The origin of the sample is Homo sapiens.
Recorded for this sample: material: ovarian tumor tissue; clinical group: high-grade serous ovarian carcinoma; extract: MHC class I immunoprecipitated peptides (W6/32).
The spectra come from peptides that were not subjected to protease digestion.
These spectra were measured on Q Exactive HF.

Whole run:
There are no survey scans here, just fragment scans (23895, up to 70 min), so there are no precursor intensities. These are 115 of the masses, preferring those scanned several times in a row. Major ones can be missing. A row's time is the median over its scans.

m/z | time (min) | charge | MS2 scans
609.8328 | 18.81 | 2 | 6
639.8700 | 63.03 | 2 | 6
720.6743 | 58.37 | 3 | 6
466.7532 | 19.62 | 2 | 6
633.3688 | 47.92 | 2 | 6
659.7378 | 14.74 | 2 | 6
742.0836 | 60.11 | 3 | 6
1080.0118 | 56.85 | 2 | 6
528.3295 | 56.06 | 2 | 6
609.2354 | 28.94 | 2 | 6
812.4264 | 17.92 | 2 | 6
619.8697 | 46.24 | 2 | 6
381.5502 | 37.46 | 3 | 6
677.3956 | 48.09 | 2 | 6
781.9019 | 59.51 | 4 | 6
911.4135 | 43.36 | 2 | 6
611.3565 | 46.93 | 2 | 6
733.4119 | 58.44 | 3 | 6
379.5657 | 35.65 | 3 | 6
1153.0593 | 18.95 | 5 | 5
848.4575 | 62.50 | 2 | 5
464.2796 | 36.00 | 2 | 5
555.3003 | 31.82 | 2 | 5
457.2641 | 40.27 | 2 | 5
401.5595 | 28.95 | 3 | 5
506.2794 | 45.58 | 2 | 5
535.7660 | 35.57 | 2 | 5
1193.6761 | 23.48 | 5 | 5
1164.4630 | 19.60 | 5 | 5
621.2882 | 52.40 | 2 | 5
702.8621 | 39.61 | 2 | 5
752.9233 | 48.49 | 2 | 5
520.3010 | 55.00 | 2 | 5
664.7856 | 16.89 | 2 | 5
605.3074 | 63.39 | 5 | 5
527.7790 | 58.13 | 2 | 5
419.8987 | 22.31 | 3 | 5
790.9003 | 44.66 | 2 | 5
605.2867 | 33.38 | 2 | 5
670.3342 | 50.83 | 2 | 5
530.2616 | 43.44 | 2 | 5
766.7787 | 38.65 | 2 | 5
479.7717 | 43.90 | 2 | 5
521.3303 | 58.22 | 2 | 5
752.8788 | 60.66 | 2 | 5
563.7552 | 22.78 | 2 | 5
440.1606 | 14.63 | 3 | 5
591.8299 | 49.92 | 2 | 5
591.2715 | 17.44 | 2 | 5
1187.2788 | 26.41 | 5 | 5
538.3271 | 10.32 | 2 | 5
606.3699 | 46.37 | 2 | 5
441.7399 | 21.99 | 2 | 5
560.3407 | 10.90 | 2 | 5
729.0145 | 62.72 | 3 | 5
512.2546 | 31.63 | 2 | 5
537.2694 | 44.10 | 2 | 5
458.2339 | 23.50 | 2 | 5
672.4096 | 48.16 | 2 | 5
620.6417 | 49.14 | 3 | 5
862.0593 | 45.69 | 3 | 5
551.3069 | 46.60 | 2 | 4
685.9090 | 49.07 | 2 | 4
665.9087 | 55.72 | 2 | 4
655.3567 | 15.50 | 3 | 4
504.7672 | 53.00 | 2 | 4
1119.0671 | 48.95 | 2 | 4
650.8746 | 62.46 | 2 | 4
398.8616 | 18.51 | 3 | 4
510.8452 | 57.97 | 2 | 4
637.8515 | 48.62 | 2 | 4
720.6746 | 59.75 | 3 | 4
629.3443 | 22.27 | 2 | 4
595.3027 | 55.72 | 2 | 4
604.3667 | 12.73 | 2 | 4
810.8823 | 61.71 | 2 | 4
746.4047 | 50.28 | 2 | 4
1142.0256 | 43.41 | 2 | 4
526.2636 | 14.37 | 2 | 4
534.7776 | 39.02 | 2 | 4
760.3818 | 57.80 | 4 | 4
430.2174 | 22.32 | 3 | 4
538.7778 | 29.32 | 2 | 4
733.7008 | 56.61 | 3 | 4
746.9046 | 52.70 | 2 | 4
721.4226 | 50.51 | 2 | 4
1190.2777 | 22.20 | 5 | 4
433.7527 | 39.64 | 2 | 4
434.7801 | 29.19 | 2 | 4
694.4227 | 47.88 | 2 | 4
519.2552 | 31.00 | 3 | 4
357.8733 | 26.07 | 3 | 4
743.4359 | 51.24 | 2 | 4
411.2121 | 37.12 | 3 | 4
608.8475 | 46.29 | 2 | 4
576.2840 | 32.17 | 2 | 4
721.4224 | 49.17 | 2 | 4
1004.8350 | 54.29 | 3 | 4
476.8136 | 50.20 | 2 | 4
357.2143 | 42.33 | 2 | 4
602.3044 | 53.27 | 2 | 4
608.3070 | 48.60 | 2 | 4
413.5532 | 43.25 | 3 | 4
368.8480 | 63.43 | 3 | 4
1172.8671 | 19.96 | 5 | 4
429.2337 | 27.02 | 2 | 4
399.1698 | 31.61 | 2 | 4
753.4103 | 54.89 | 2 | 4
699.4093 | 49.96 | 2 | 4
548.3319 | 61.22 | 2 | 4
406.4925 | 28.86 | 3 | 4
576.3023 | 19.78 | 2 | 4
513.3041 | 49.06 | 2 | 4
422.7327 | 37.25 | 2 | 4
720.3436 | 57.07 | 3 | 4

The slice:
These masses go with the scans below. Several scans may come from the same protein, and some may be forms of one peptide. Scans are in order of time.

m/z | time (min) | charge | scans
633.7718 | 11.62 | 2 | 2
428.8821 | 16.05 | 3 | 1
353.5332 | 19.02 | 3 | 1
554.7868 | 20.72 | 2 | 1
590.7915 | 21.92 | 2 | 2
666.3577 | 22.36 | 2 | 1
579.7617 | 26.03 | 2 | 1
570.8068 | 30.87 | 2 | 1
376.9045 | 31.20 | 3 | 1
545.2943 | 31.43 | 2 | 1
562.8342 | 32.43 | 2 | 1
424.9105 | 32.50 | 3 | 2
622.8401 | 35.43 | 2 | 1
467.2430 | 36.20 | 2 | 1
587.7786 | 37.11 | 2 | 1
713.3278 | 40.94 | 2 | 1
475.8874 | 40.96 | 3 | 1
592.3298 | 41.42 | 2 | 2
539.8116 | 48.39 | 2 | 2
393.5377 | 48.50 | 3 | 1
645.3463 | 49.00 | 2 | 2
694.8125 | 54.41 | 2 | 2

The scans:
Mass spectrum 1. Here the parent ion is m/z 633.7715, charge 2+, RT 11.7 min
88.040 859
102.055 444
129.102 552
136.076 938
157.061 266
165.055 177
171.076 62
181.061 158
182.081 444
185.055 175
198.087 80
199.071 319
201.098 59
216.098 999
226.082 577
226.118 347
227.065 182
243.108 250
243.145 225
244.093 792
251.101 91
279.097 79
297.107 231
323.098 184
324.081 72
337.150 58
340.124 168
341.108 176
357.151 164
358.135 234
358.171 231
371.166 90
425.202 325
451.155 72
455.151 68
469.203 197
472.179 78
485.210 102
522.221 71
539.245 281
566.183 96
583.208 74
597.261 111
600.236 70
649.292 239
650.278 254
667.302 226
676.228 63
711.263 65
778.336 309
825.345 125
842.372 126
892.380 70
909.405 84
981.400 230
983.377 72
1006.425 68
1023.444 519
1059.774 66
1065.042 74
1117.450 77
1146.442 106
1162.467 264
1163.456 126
Candidate: NENNQQNKDY (confidence 99%)
Protein: Doublecortin domain-containing protein 2 (DCDC2, Q9UHG0)
Ions assigned: immonium D = 88.040, immonium E = 102.055, immonium Y = 136.076, y1 = 182.081, a2 = 216.098, b2-H2O = 226.082, b2-NH3 = 227.065, internal-NQ = 243.108, internal-NK = 243.145, b2 = 244.093, y2-H2O = 279.097, y2 = 297.107, b3-H2O = 340.124, b3-NH3 = 341.108, internal-NNQ = 357.151, b3 = 358.135, internal-NKD = 358.171, internal-NQQ = 371.166, y3 = 425.202, b4-NH3 = 455.151, b4 = 472.179, internal-NNQQ = 485.210, y4-NH3 = 522.221, y4 = 539.245, b5-NH3 = 583.208, b5 = 600.236, y5-H2O = 649.292, y5-NH3 = 650.278, y5 = 667.302, b6-NH3 = 711.263, y6-NH3 = 778.336, y7-NH3 = 892.380, y7 = 909.405, y8-NH3 = 1006.425, y8 = 1023.444

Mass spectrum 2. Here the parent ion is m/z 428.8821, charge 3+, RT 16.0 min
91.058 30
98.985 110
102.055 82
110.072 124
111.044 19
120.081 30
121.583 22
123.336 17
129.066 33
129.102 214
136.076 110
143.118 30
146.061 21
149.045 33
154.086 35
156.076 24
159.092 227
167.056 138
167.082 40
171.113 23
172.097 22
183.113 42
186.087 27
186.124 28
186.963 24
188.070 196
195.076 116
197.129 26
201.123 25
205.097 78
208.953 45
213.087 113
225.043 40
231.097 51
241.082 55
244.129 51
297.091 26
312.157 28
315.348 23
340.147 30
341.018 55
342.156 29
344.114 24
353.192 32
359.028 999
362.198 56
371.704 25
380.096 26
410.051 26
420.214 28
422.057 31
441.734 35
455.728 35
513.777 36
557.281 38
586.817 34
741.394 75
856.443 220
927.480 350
Candidate: EEVANGKKSHW (confidence 99%)
Protein: CCR4-NOT transcription complex subunit 6-like (CNOT6L, Q96LI5)
Ions assigned: a1 = 102.055, immonium H = 110.072, immonium W = 159.092, y1 = 205.097, a2 = 231.097, b2-H2O = 241.082, b3-H2O = 340.147, y2 = 342.156, internal-KSH = 353.192, y6++ = 371.704, b8-NH3++ = 420.214, y8-NH3++ = 455.728, y9++ = 513.777, y4 = 557.281, b8 = 856.443, y8 = 927.480

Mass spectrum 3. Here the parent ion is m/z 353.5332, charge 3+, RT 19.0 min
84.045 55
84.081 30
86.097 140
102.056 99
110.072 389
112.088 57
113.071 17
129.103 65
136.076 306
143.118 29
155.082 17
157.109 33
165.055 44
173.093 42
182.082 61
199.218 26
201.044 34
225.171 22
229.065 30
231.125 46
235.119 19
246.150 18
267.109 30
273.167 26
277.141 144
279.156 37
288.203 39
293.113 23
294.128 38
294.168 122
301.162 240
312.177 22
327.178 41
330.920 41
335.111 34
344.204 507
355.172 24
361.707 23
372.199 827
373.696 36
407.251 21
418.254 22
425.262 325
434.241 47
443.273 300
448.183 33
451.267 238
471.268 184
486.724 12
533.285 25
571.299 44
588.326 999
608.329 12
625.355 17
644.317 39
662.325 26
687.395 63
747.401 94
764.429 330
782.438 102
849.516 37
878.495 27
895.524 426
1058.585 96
Candidate: RSGAVHRLY (confidence 99%)
Protein: Doublecortin domain-containing protein 2 (DCDC2, Q9UHG0)
Ions assigned: immonium L/I = 86.097, immonium H = 110.072, immonium R-NH3 = 112.088, immonium Y = 136.076, y1 = 182.082, a3 = 273.167, internal-HR = 294.168, b3 = 301.162, y5++ = 344.204, b4-NH3 = 355.172, b4 = 372.199, internal-HRL = 407.251, y3-NH3 = 434.241, a5 = 443.273, y3 = 451.267, b5 = 471.268, y4-NH3 = 571.299, y4 = 588.326, b6 = 608.329, y5 = 687.395, b7-NH3 = 747.401, b7 = 764.429, precursor = 1058.585

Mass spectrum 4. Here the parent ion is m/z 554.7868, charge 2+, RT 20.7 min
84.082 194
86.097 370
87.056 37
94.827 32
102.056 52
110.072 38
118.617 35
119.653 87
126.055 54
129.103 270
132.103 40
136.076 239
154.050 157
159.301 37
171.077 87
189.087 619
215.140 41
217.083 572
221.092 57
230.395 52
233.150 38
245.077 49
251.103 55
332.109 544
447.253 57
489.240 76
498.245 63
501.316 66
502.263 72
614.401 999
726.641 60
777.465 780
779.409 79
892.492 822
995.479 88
Candidate: SEDYPRKTI (confidence 99%)
Protein: Desmoglein-2 (DSG2, Q14126)
Ions assigned: immonium K-NH3 = 84.082, immonium L/I = 86.097, immonium E = 102.056, y1 = 132.103, immonium Y = 136.076, a2 = 189.087, y2-H2O = 215.140, b2 = 217.083, y2 = 233.150, internal-ED = 245.077, b3 = 332.109, b8++ = 489.240, y8-H2O++ = 502.263, y5 = 614.401, y6 = 777.465, y7 = 892.492

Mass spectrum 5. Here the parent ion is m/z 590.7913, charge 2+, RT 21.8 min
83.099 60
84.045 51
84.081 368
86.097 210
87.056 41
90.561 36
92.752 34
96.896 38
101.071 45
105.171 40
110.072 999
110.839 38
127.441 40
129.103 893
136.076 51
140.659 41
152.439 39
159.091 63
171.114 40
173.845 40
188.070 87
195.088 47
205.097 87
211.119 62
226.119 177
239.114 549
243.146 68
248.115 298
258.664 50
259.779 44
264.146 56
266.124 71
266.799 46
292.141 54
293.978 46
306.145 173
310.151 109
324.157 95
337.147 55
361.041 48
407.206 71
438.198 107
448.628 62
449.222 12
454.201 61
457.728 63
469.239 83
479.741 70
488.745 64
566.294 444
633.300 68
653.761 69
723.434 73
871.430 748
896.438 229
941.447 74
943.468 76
Candidate: HTAPPENKTW (confidence 99%)
Protein: Methylcytosine dioxygenase TET2 (TET2, Q6N021)
Ions assigned: immonium E-H2O = 84.045, immonium K-NH3 = 84.081, immonium N = 87.056, immonium H = 110.072, immonium W = 159.091, y1 = 205.097, a2 = 211.119, b2 = 239.114, internal-NK = 243.146, b3-H2O = 292.141, y2 = 306.145, b3 = 310.151, internal-PPE = 324.157, b4 = 407.206, internal-PPEN = 438.198, internal-PENK = 469.239, b9-H2O++ = 479.741, b9++ = 488.745, internal-PPENK = 566.294, b6 = 633.300, y7 = 871.430

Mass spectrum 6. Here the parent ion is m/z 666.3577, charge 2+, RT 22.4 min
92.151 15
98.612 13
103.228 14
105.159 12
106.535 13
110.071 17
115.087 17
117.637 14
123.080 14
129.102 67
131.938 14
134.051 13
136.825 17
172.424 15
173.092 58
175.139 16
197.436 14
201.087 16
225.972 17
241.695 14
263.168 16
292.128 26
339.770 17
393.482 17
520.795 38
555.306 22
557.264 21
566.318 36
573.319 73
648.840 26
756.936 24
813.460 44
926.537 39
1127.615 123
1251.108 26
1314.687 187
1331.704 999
Candidate: AEEARKKINSW (confidence 99%)
Protein: Plasminogen activator inhibitor 2 (SERPINB2, P05120)
Ions assigned: a2 = 173.092, b2 = 201.087, y2 = 292.128, b9++ = 520.795, b10-H2O++ = 555.306, b5 = 557.264, y9++ = 566.318, b7 = 813.460, b8 = 926.537, b10 = 1127.615, precursor = 1331.704

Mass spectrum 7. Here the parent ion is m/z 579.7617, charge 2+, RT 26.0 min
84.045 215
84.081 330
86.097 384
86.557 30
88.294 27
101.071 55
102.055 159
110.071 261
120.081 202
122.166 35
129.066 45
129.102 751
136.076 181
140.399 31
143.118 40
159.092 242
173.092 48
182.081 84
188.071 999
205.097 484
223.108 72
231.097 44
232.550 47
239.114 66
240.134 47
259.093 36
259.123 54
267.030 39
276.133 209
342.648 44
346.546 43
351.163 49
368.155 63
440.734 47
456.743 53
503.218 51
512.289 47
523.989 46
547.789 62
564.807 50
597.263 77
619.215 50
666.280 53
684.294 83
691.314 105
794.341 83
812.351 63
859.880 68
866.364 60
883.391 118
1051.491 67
Candidate: TEHTQSQAAW (confidence 99%)
Protein: Neurexophilin-4 (NXPH4, O95158)
Ions assigned: immonium E-H2O = 84.045, immonium Q = 101.071, immonium E = 102.055, immonium H = 110.071, immonium W = 159.092, y1 = 205.097, b2 = 231.097, y2 = 276.133, b6++ = 342.648, b3 = 368.155, b5 = 597.263, b6-H2O = 666.280, b6 = 684.294, b7-H2O = 794.341, b7 = 812.351, b8-NH3 = 866.364, b8 = 883.391

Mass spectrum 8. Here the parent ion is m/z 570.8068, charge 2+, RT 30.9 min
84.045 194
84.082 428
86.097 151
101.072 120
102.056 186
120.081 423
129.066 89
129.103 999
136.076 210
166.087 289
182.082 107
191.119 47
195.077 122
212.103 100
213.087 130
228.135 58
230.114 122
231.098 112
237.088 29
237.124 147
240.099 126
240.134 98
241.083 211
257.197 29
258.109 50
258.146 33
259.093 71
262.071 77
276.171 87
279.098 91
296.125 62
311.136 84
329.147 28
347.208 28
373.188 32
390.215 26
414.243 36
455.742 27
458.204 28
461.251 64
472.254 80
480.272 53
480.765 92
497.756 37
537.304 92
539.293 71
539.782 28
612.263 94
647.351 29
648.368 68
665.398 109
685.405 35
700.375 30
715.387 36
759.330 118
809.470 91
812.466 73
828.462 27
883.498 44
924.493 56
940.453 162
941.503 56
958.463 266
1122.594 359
Candidate: QEAFKKLNY (confidence 99%)
Protein: Doublecortin domain-containing protein 2 (DCDC2, Q9UHG0)
Ions assigned: immonium E-H2O = 84.045, immonium K-NH3 = 84.082, immonium L/I = 86.097, a1 = 101.072, immonium E = 102.056, immonium F = 120.081, immonium Y = 136.076, y1 = 182.082, a2 = 230.114, b2-H2O = 240.099, b2-NH3 = 241.083, b2 = 258.109, y2-NH3 = 279.098, y2 = 296.125, b3-H2O = 311.136, b3 = 329.147, internal-AFK = 347.208, b7-H2O++ = 414.243, b4-H2O = 458.204, b8++ = 480.272, y4 = 537.304, y5-NH3 = 648.368, y5 = 665.398, b6-NH3 = 715.387, y6 = 812.466, b7-NH3 = 828.462, y7 = 883.498

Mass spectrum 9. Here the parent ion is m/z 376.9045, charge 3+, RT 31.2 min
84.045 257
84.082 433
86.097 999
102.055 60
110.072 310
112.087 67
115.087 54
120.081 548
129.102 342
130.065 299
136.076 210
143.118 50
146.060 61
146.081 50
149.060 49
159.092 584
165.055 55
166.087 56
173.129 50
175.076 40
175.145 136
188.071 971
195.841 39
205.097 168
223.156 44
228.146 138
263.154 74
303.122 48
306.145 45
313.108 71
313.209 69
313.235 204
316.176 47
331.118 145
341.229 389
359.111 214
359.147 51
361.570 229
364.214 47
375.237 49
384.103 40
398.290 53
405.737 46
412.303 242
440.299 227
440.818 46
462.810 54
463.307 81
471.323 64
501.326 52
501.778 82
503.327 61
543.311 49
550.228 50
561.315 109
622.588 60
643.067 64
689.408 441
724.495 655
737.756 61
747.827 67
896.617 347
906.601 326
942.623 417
Candidate: RALVKRVTW (confidence 99%)
Protein: PHD and RING finger domain-containing protein 1 (PHRF1, Q9P1Y6)
Ions assigned: immonium K-NH3 = 84.082, immonium L/I = 86.097, immonium R-NH3 = 112.087, immonium W = 159.092, y1 = 205.097, b2 = 228.146, y2 = 306.145, a3 = 313.235, b3 = 341.229, a4 = 412.303, b4 = 440.299, b8++ = 462.810, y4 = 561.315, y5 = 689.408, b6 = 724.495, b8-H2O = 906.601

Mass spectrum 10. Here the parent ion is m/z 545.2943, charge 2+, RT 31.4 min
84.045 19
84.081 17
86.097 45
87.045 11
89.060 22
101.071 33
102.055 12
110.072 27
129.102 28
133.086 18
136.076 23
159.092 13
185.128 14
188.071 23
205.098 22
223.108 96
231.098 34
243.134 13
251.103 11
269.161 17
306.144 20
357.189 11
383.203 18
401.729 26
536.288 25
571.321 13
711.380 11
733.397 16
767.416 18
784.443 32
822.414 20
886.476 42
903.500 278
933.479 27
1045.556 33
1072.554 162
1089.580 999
Candidate: RAETLGRTW (confidence 90%)
Protein: Envoplakin (EVPL, Q92817)
Ions assigned: immonium E-H2O = 84.045, immonium L/I = 86.097, immonium E = 102.055, immonium W = 159.092, y1 = 205.098, y2 = 306.144, b3 = 357.189, precursor-H2O++ = 536.288, b5 = 571.321, y6 = 733.397, b7-NH3 = 767.416, b7 = 784.443, y8 = 933.479, precursor = 1089.580

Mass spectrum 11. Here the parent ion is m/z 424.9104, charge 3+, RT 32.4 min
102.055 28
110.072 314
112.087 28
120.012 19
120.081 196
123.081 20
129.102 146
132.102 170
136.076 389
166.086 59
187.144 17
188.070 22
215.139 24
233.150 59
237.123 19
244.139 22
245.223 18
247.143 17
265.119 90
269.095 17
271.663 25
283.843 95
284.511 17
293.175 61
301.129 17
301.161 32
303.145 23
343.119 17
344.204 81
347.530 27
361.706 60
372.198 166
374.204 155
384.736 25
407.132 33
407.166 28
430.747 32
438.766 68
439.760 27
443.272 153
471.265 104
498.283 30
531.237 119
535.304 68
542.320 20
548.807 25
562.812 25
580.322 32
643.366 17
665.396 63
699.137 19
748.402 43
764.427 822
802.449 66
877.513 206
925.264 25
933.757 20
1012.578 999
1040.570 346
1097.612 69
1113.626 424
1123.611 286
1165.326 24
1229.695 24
Compared with scan 3, this peptide measures about 214.13 Da heavier. Recurring here: scan 3's b3, b4, b5 and b7. Moved by the same mass: scan 3's y3 to 665.396 (y5 here), y4 to 802.449 (y6 here).
Candidate: RSGAVHRLYTL (confidence 99%)
Protein: Doublecortin domain-containing protein 2 (DCDC2, Q9UHG0)
Ions assigned: immonium H = 110.072, immonium R-NH3 = 112.087, y1 = 132.102, immonium Y = 136.076, y2-H2O = 215.139, y2 = 233.150, internal-YT-CO = 237.123, b2 = 244.139, internal-YT = 265.119, b3 = 301.161, a4 = 344.204, b4 = 372.198, b7-NH3++ = 374.204, b8-NH3++ = 430.747, a5 = 443.272, b5 = 471.265, y5 = 665.396, b7 = 764.427, y6 = 802.449, b8 = 877.513, a9 = 1012.578, b9 = 1040.570, b10-H2O = 1123.611

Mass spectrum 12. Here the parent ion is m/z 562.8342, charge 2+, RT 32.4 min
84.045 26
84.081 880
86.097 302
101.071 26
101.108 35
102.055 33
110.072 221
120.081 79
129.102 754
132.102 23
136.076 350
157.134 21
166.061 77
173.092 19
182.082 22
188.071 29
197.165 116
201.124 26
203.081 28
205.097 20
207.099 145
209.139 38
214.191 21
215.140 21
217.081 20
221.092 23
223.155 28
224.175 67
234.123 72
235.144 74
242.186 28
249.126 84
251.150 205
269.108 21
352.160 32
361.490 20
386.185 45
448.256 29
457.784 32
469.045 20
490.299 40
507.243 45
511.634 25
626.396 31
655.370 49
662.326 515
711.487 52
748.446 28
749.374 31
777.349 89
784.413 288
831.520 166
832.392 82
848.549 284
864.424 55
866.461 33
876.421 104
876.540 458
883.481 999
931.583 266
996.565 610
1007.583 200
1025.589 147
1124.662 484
Candidate: KLVERLHMV (confidence 99%)
Protein: SWI/SNF-related matrix-associated actin-dependent regulator of chromatin subfamily A member 5 (SMARCA5, O60264)
Ions assigned: immonium E-H2O = 84.045, immonium K-NH3 = 84.081, immonium L/I = 86.097, a1 = 101.108, immonium E = 102.055, immonium H = 110.072, a2 = 214.191, b2-H2O = 224.175, b2 = 242.186, y2 = 249.126, y3 = 386.185, b5 = 626.396, y5 = 655.370, y6 = 784.413, a7 = 848.549, y7-NH3 = 866.461, b7 = 876.540, y7 = 883.481, y8 = 996.565, b8 = 1007.583, precursor = 1124.662

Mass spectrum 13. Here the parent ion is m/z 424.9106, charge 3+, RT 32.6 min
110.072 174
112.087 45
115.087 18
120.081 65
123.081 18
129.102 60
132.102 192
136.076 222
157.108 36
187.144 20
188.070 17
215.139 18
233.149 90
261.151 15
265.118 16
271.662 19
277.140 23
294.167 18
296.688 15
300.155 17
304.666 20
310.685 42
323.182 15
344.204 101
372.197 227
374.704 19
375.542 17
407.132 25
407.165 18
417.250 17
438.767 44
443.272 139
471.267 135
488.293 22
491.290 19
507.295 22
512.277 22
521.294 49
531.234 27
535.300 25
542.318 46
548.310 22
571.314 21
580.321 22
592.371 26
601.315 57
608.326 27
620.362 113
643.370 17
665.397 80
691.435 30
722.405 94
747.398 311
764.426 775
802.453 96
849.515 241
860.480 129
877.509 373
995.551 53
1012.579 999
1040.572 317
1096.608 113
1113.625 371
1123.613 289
Same precursor as scan 11 and at about the same time. Recurring here: scan 11's b5, b7, b8, b9, y1, y2, y5 and y6.
Candidate: RSGAVHRLYTL (confidence 99%)
Protein: Doublecortin domain-containing protein 2 (DCDC2, Q9UHG0)
Ions assigned: immonium H = 110.072, immonium R-NH3 = 112.087, y1 = 132.102, immonium Y = 136.076, y2-H2O = 215.139, y2 = 233.149, internal-YT = 265.118, internal-HR = 294.167, b6++ = 304.666, a4 = 344.204, b4 = 372.197, a5 = 443.272, b5 = 471.267, y4-H2O = 491.290, b9-NH3++ = 512.277, b10++ = 571.314, b6 = 608.326, y5 = 665.397, b7-NH3 = 747.398, b7 = 764.426, y6 = 802.453, a8 = 849.515, b8-NH3 = 860.480, b8 = 877.509, a9 = 1012.579, b9 = 1040.572, b10-H2O = 1123.613

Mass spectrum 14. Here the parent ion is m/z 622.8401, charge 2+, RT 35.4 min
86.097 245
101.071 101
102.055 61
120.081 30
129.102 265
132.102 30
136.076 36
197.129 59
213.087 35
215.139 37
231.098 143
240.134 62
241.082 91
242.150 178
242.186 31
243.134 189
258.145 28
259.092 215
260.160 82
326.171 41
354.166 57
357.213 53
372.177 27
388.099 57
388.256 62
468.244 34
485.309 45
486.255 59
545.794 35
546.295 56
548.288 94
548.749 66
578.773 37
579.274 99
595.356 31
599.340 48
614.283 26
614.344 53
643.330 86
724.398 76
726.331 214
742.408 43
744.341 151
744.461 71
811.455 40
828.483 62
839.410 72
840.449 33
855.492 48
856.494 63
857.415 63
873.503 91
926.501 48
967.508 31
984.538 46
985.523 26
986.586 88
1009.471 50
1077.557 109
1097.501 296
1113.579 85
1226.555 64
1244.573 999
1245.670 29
Candidate: EEIEKDIKQL (confidence 99%)
Protein: Envoplakin (EVPL, Q92817)
Ions assigned: immonium L/I = 86.097, immonium Q = 101.071, a1 = 102.055, y1 = 132.102, a2 = 231.098, b2-H2O = 241.082, y2-H2O = 242.150, y2-NH3 = 243.134, b2 = 259.092, y2 = 260.160, b3-H2O = 354.166, internal-KDI = 357.213, b3 = 372.177, y3 = 388.256, internal-KDIK = 485.309, internal-IEKD = 486.255, b9-H2O++ = 548.288, y5-NH3 = 599.340, b6-H2O = 726.331, b6 = 744.341, y6 = 744.461, b7-H2O = 839.410, y7-H2O = 855.492, y7 = 873.503, b8-H2O = 967.508, b8 = 985.523, y8 = 986.586, b9 = 1113.579

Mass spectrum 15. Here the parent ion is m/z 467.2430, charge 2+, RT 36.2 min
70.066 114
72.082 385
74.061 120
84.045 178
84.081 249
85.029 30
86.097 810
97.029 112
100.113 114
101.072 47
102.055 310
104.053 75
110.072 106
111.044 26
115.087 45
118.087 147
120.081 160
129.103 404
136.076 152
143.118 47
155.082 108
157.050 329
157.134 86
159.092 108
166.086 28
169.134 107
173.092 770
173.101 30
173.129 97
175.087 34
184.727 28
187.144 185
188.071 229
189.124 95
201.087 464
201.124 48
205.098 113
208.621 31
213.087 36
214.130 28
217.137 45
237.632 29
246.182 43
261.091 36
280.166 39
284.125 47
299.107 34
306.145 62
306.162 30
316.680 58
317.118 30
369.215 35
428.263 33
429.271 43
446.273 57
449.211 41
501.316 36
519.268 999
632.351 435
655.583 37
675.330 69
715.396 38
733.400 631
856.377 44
Against scan 10, this peptide measures about 156.10 Da lighter. Shared peaks include that scan's y1, y2 and y6. Moved by the same mass: scan 10's b3 to 201.087 (b2 here).
Candidate: AETLGRTW (confidence 90%)
Protein: Envoplakin (EVPL, Q92817)
Ions assigned: immonium T = 74.061, immonium E-H2O = 84.045, immonium L/I = 86.097, immonium E = 102.055, immonium W = 159.092, a2 = 173.092, b2 = 201.087, y1 = 205.098, internal-GR = 214.130, b3-H2O = 284.125, y2 = 306.145, b6-NH3++ = 306.162, y5++ = 316.680, internal-TLGR = 428.263, y4 = 519.268, y5 = 632.351, y6-H2O = 715.396, y6 = 733.400

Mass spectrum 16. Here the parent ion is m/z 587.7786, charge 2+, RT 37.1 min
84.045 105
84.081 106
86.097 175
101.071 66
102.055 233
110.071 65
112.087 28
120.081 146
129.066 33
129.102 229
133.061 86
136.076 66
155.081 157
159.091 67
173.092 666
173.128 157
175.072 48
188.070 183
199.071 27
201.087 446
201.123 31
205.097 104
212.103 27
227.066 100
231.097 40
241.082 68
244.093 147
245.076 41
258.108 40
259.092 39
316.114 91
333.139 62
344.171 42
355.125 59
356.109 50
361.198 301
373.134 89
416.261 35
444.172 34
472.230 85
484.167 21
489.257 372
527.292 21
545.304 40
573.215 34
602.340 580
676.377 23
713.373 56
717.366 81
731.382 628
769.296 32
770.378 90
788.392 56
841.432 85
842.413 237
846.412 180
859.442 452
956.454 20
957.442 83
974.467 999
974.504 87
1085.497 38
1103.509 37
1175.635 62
Candidate: AEDQELQRW (confidence 99%)
Protein: TMF-regulated nuclear protein 1 (TRNP1, Q6NT89)
Ions assigned: immonium E-H2O = 84.045, immonium L/I = 86.097, immonium Q = 101.071, immonium E = 102.055, immonium R-NH3 = 112.087, immonium W = 159.091, a2 = 173.092, b2 = 201.087, y1 = 205.097, internal-ED-H2O = 227.066, internal-DQ = 244.093, internal-ED = 245.076, internal-QE = 258.108, b3 = 316.114, y2-NH3 = 344.171, internal-EDQ-H2O = 355.125, y2 = 361.198, internal-EDQ = 373.134, b4 = 444.172, y3-NH3 = 472.230, y3 = 489.257, internal-ELQR = 527.292, b5 = 573.215, y4 = 602.340, y5-H2O = 713.373, y5 = 731.382, y6-H2O = 841.432, y6-NH3 = 842.413, y6 = 859.442, y7-H2O = 956.454, y7-NH3 = 957.442, y7 = 974.467, y8-H2O = 1085.497, y8 = 1103.509

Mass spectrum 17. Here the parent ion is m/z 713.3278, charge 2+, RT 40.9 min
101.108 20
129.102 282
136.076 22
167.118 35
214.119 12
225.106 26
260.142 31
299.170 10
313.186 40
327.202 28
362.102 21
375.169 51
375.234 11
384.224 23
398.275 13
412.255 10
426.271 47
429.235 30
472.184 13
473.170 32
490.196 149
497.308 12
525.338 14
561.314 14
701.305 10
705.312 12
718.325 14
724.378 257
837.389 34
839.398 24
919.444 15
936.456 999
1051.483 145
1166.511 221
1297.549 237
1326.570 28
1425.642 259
Candidate: KMDDPDYWRTV (confidence 99%)
Protein: Ribosome biogenesis protein BOP1 (BOP1, Q14137)
Ions assigned: a1 = 101.108, immonium Y = 136.076, b2 = 260.142, internal-MDD = 362.102, b3 = 375.169, y3 = 375.234, b4-H2O = 472.184, b4-NH3 = 473.170, b4 = 490.196, y4 = 561.314, internal-PDYWR = 718.325, y5 = 724.378, y6 = 839.398, y7 = 936.456, y8 = 1051.483, y9 = 1166.511, y10 = 1297.549, precursor = 1425.642

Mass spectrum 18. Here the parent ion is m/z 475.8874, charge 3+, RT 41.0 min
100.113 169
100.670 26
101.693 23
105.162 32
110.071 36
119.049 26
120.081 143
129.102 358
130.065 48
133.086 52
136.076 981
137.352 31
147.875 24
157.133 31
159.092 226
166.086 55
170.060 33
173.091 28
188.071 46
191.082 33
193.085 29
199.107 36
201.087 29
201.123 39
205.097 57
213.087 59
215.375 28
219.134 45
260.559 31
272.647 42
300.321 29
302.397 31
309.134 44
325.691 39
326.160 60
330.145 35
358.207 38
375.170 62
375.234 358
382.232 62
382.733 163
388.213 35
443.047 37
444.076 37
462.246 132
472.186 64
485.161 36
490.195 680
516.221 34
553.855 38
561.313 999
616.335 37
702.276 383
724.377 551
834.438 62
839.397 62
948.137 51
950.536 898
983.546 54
The same neutral mass as scan 17, in a different charge state and at about the same time. The peaks in common include that scan's b3, b4, y3, y4, y5 and y6.
Candidate: KMDDPDYWRTV (confidence 99%)
Protein: Ribosome biogenesis protein BOP1 (BOP1, Q14137)
Ions assigned: immonium Y = 136.076, immonium W = 159.092, y2-H2O = 201.123, internal-DP = 213.087, y2 = 219.134, y4-NH3++ = 272.647, y3-NH3 = 358.207, b3 = 375.170, y3 = 375.234, b4-H2O = 472.186, b4 = 490.195, y4 = 561.313, b6 = 702.276, y5 = 724.377, y6 = 839.397

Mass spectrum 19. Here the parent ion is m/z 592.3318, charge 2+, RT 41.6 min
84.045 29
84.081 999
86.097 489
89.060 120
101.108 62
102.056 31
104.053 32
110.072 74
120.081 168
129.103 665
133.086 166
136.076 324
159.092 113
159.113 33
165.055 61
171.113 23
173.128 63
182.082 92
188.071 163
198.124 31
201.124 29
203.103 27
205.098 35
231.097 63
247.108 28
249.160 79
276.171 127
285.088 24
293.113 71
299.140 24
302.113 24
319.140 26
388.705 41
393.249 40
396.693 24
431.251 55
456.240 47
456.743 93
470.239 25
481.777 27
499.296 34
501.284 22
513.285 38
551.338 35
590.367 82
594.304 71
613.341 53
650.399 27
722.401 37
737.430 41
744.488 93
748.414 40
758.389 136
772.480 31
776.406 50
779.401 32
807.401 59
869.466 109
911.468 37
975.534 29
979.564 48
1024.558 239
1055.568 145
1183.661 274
Candidate: KSVFKKFNW (confidence 90%)
Protein: SWI/SNF-related matrix-associated actin-dependent regulator of chromatin subfamily A member 5 (SMARCA5, O60264)
Ions assigned: immonium K-NH3 = 84.081, a1 = 101.108, immonium F = 120.081, immonium W = 159.092, b2-H2O = 198.124, y1 = 205.098, y2-NH3 = 302.113, y2 = 319.140, b8-NH3++ = 481.777, b5 = 590.367, y4 = 594.304, y5 = 722.401, y6 = 869.466, b8 = 979.564, y8 = 1055.568, precursor = 1183.661

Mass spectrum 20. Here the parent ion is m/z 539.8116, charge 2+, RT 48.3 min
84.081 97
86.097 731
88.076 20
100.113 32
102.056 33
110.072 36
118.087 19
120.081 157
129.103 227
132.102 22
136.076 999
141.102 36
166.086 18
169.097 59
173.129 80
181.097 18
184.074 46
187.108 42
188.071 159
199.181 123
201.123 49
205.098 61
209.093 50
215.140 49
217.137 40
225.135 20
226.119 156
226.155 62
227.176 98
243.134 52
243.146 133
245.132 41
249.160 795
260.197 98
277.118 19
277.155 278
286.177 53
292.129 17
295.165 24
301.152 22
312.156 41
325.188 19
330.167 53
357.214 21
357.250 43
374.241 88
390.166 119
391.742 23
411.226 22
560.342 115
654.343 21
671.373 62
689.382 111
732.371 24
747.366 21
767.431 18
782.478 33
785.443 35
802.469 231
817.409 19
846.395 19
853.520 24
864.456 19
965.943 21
Candidate: YLLESVNKL (confidence 99%)
Protein: Plasminogen activator inhibitor 2 (SERPINB2, P05120)
Ions assigned: immonium K-NH3 = 84.081, immonium L/I = 86.097, immonium E = 102.056, y1 = 132.102, immonium Y = 136.076, internal-SV-H2O = 169.097, internal-SV = 187.108, internal-LL-CO = 199.181, internal-LE-CO = 215.140, internal-LL = 227.176, internal-LE = 243.134, internal-NK = 243.146, a2 = 249.160, y2 = 260.197, b2 = 277.155, internal-SVN = 301.152, internal-LES-H2O = 312.156, internal-LES = 330.167, y3-NH3 = 357.214, y3 = 374.241, y5 = 560.342, y6-H2O = 671.373, y6 = 689.382, y7-NH3 = 785.443, y7 = 802.469

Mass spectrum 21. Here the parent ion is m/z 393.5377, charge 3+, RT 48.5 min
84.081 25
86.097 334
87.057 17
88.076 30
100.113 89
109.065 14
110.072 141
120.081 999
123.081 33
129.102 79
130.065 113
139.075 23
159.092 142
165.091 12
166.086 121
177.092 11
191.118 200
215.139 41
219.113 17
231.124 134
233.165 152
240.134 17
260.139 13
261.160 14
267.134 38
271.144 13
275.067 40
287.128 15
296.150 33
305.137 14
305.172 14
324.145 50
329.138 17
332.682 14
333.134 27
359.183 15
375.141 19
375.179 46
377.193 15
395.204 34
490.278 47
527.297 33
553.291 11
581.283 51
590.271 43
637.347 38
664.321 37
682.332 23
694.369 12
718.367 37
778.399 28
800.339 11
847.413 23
Candidate: AFIEKHWTF (confidence 99%)
Protein: Cysteine-rich protein 2-binding protein (KAT14, Q9H8E8)
Ions assigned: immonium K-NH3 = 84.081, immonium L/I = 86.097, immonium H = 110.072, immonium F = 120.081, immonium W = 159.092, y1 = 166.086, a2 = 191.118, b2 = 219.113, internal-FI-CO = 233.165, internal-FI = 261.160, y2 = 267.134, internal-HW-CO = 296.150, internal-HW = 324.145, internal-EKH-H2O = 377.193, internal-EKH = 395.204, internal-KHWT = 553.291, internal-EKHW = 581.283, y4 = 590.271, y5 = 718.367, y6 = 847.413

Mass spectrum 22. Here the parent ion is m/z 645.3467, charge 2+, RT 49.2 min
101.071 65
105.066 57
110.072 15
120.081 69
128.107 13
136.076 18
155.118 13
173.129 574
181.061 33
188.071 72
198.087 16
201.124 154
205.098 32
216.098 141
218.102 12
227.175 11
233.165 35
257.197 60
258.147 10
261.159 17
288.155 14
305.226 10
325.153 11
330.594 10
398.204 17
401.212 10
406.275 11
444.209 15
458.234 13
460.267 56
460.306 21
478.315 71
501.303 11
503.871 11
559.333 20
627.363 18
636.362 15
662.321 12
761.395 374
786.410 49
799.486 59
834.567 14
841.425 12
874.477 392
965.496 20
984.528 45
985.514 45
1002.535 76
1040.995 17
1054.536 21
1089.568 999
Candidate: TVSQLDSVRVW (confidence 99%)
Protein: SWI/SNF complex subunit SMARCC1 (SMARCC1, Q92922)
Ions assigned: immonium Q = 101.071, a2 = 173.129, internal-SQ-H2O = 198.087, b2 = 201.124, y1 = 205.098, internal-SQ = 216.098, b3 = 288.155, b4-H2O = 398.204, internal-SQLD = 444.209, internal-DSVR = 458.234, y3 = 460.267, y4 = 559.333, y6 = 761.395, y7 = 874.477, y8-H2O = 984.528, y8-NH3 = 985.514, y8 = 1002.535, y9 = 1089.568

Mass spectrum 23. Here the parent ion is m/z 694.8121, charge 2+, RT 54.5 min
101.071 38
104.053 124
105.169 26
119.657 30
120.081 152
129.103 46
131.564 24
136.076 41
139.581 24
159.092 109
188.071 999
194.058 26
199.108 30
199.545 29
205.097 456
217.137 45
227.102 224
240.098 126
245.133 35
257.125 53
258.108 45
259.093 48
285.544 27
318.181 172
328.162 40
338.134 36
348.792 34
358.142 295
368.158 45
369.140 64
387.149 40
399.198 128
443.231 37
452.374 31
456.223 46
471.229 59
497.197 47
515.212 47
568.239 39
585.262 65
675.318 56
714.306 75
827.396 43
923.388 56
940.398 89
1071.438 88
Candidate: AQQQEEPEMLW (confidence 99%)
Protein: Receptor-type tyrosine-protein phosphatase F (PTPRF, P10586)
Ions assigned: immonium Q = 101.071, immonium M = 104.053, immonium W = 159.092, y1 = 205.097, y2 = 318.181, b3 = 328.162, internal-PEM = 358.142, internal-QEE-H2O = 369.140, internal-QEE = 387.149, b4 = 456.223, internal-PEML = 471.229, internal-QQEE = 515.212, b5-NH3 = 568.239, b5 = 585.262, y5 = 675.318, b6 = 714.306, b8 = 940.398, b9 = 1071.438

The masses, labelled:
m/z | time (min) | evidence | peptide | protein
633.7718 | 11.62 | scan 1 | NENNQQNKDY | DCDC2
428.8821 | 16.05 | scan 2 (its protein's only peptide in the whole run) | EEVANGKKSHW | CNOT6L (rests on one peptide)
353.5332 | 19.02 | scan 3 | RSGAVHRLY | DCDC2
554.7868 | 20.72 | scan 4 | SEDYPRKTI | DSG2
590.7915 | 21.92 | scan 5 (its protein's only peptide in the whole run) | HTAPPENKTW | TET2 (rests on one peptide)
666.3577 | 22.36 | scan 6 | AEEARKKINSW | SERPINB2
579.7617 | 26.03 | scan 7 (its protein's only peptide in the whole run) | TEHTQSQAAW | NXPH4 (rests on one peptide)
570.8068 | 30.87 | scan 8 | QEAFKKLNY | DCDC2
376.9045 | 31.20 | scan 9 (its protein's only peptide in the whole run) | RALVKRVTW | PHRF1 (rests on one peptide)
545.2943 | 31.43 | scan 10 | RAETLGRTW | EVPL
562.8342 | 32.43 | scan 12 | KLVERLHMV | SMARCA5
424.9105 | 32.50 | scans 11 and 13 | RSGAVHRLYTL | DCDC2
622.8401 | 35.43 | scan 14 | EEIEKDIKQL | EVPL
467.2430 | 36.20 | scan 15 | AETLGRTW | EVPL
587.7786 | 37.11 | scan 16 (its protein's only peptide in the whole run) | AEDQELQRW | TRNP1 (rests on one peptide)
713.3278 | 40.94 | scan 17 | KMDDPDYWRTV | BOP1
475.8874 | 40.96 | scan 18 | KMDDPDYWRTV | BOP1
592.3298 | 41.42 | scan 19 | KSVFKKFNW | SMARCA5
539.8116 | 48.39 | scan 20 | YLLESVNKL | SERPINB2
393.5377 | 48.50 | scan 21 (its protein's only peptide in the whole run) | AFIEKHWTF | KAT14 (rests on one peptide)
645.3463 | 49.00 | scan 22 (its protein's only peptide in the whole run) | TVSQLDSVRVW | SMARCC1 (rests on one peptide)
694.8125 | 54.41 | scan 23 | AQQQEEPEMLW | PTPRF

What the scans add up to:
- Scans 1, 3, 8, 11 and 13: 4 peptides of Doublecortin domain-containing protein 2 (DCDC2, Q9UHG0). These scans cover residues 91-99, 180-190 and 463-472 of its 476 residues.
- Scans 6 and 20: 2 peptides of Plasminogen activator inhibitor 2 (SERPINB2, P05120). These scans cover residues 121-129 and 162-172 of its 415 residues.
- Scans 10, 14 and 15: 3 peptides of Envoplakin (EVPL, Q92817). These scans cover residues 113-122 and 1566-1574 of its 2033 residues.
- Scans 12 and 19: 2 peptides of SWI/SNF-related matrix-associated actin-dependent regulator of chromatin subfamily A member 5 (SMARCA5, O60264). These scans cover residues 294-302 and 379-387 of its 1052 residues.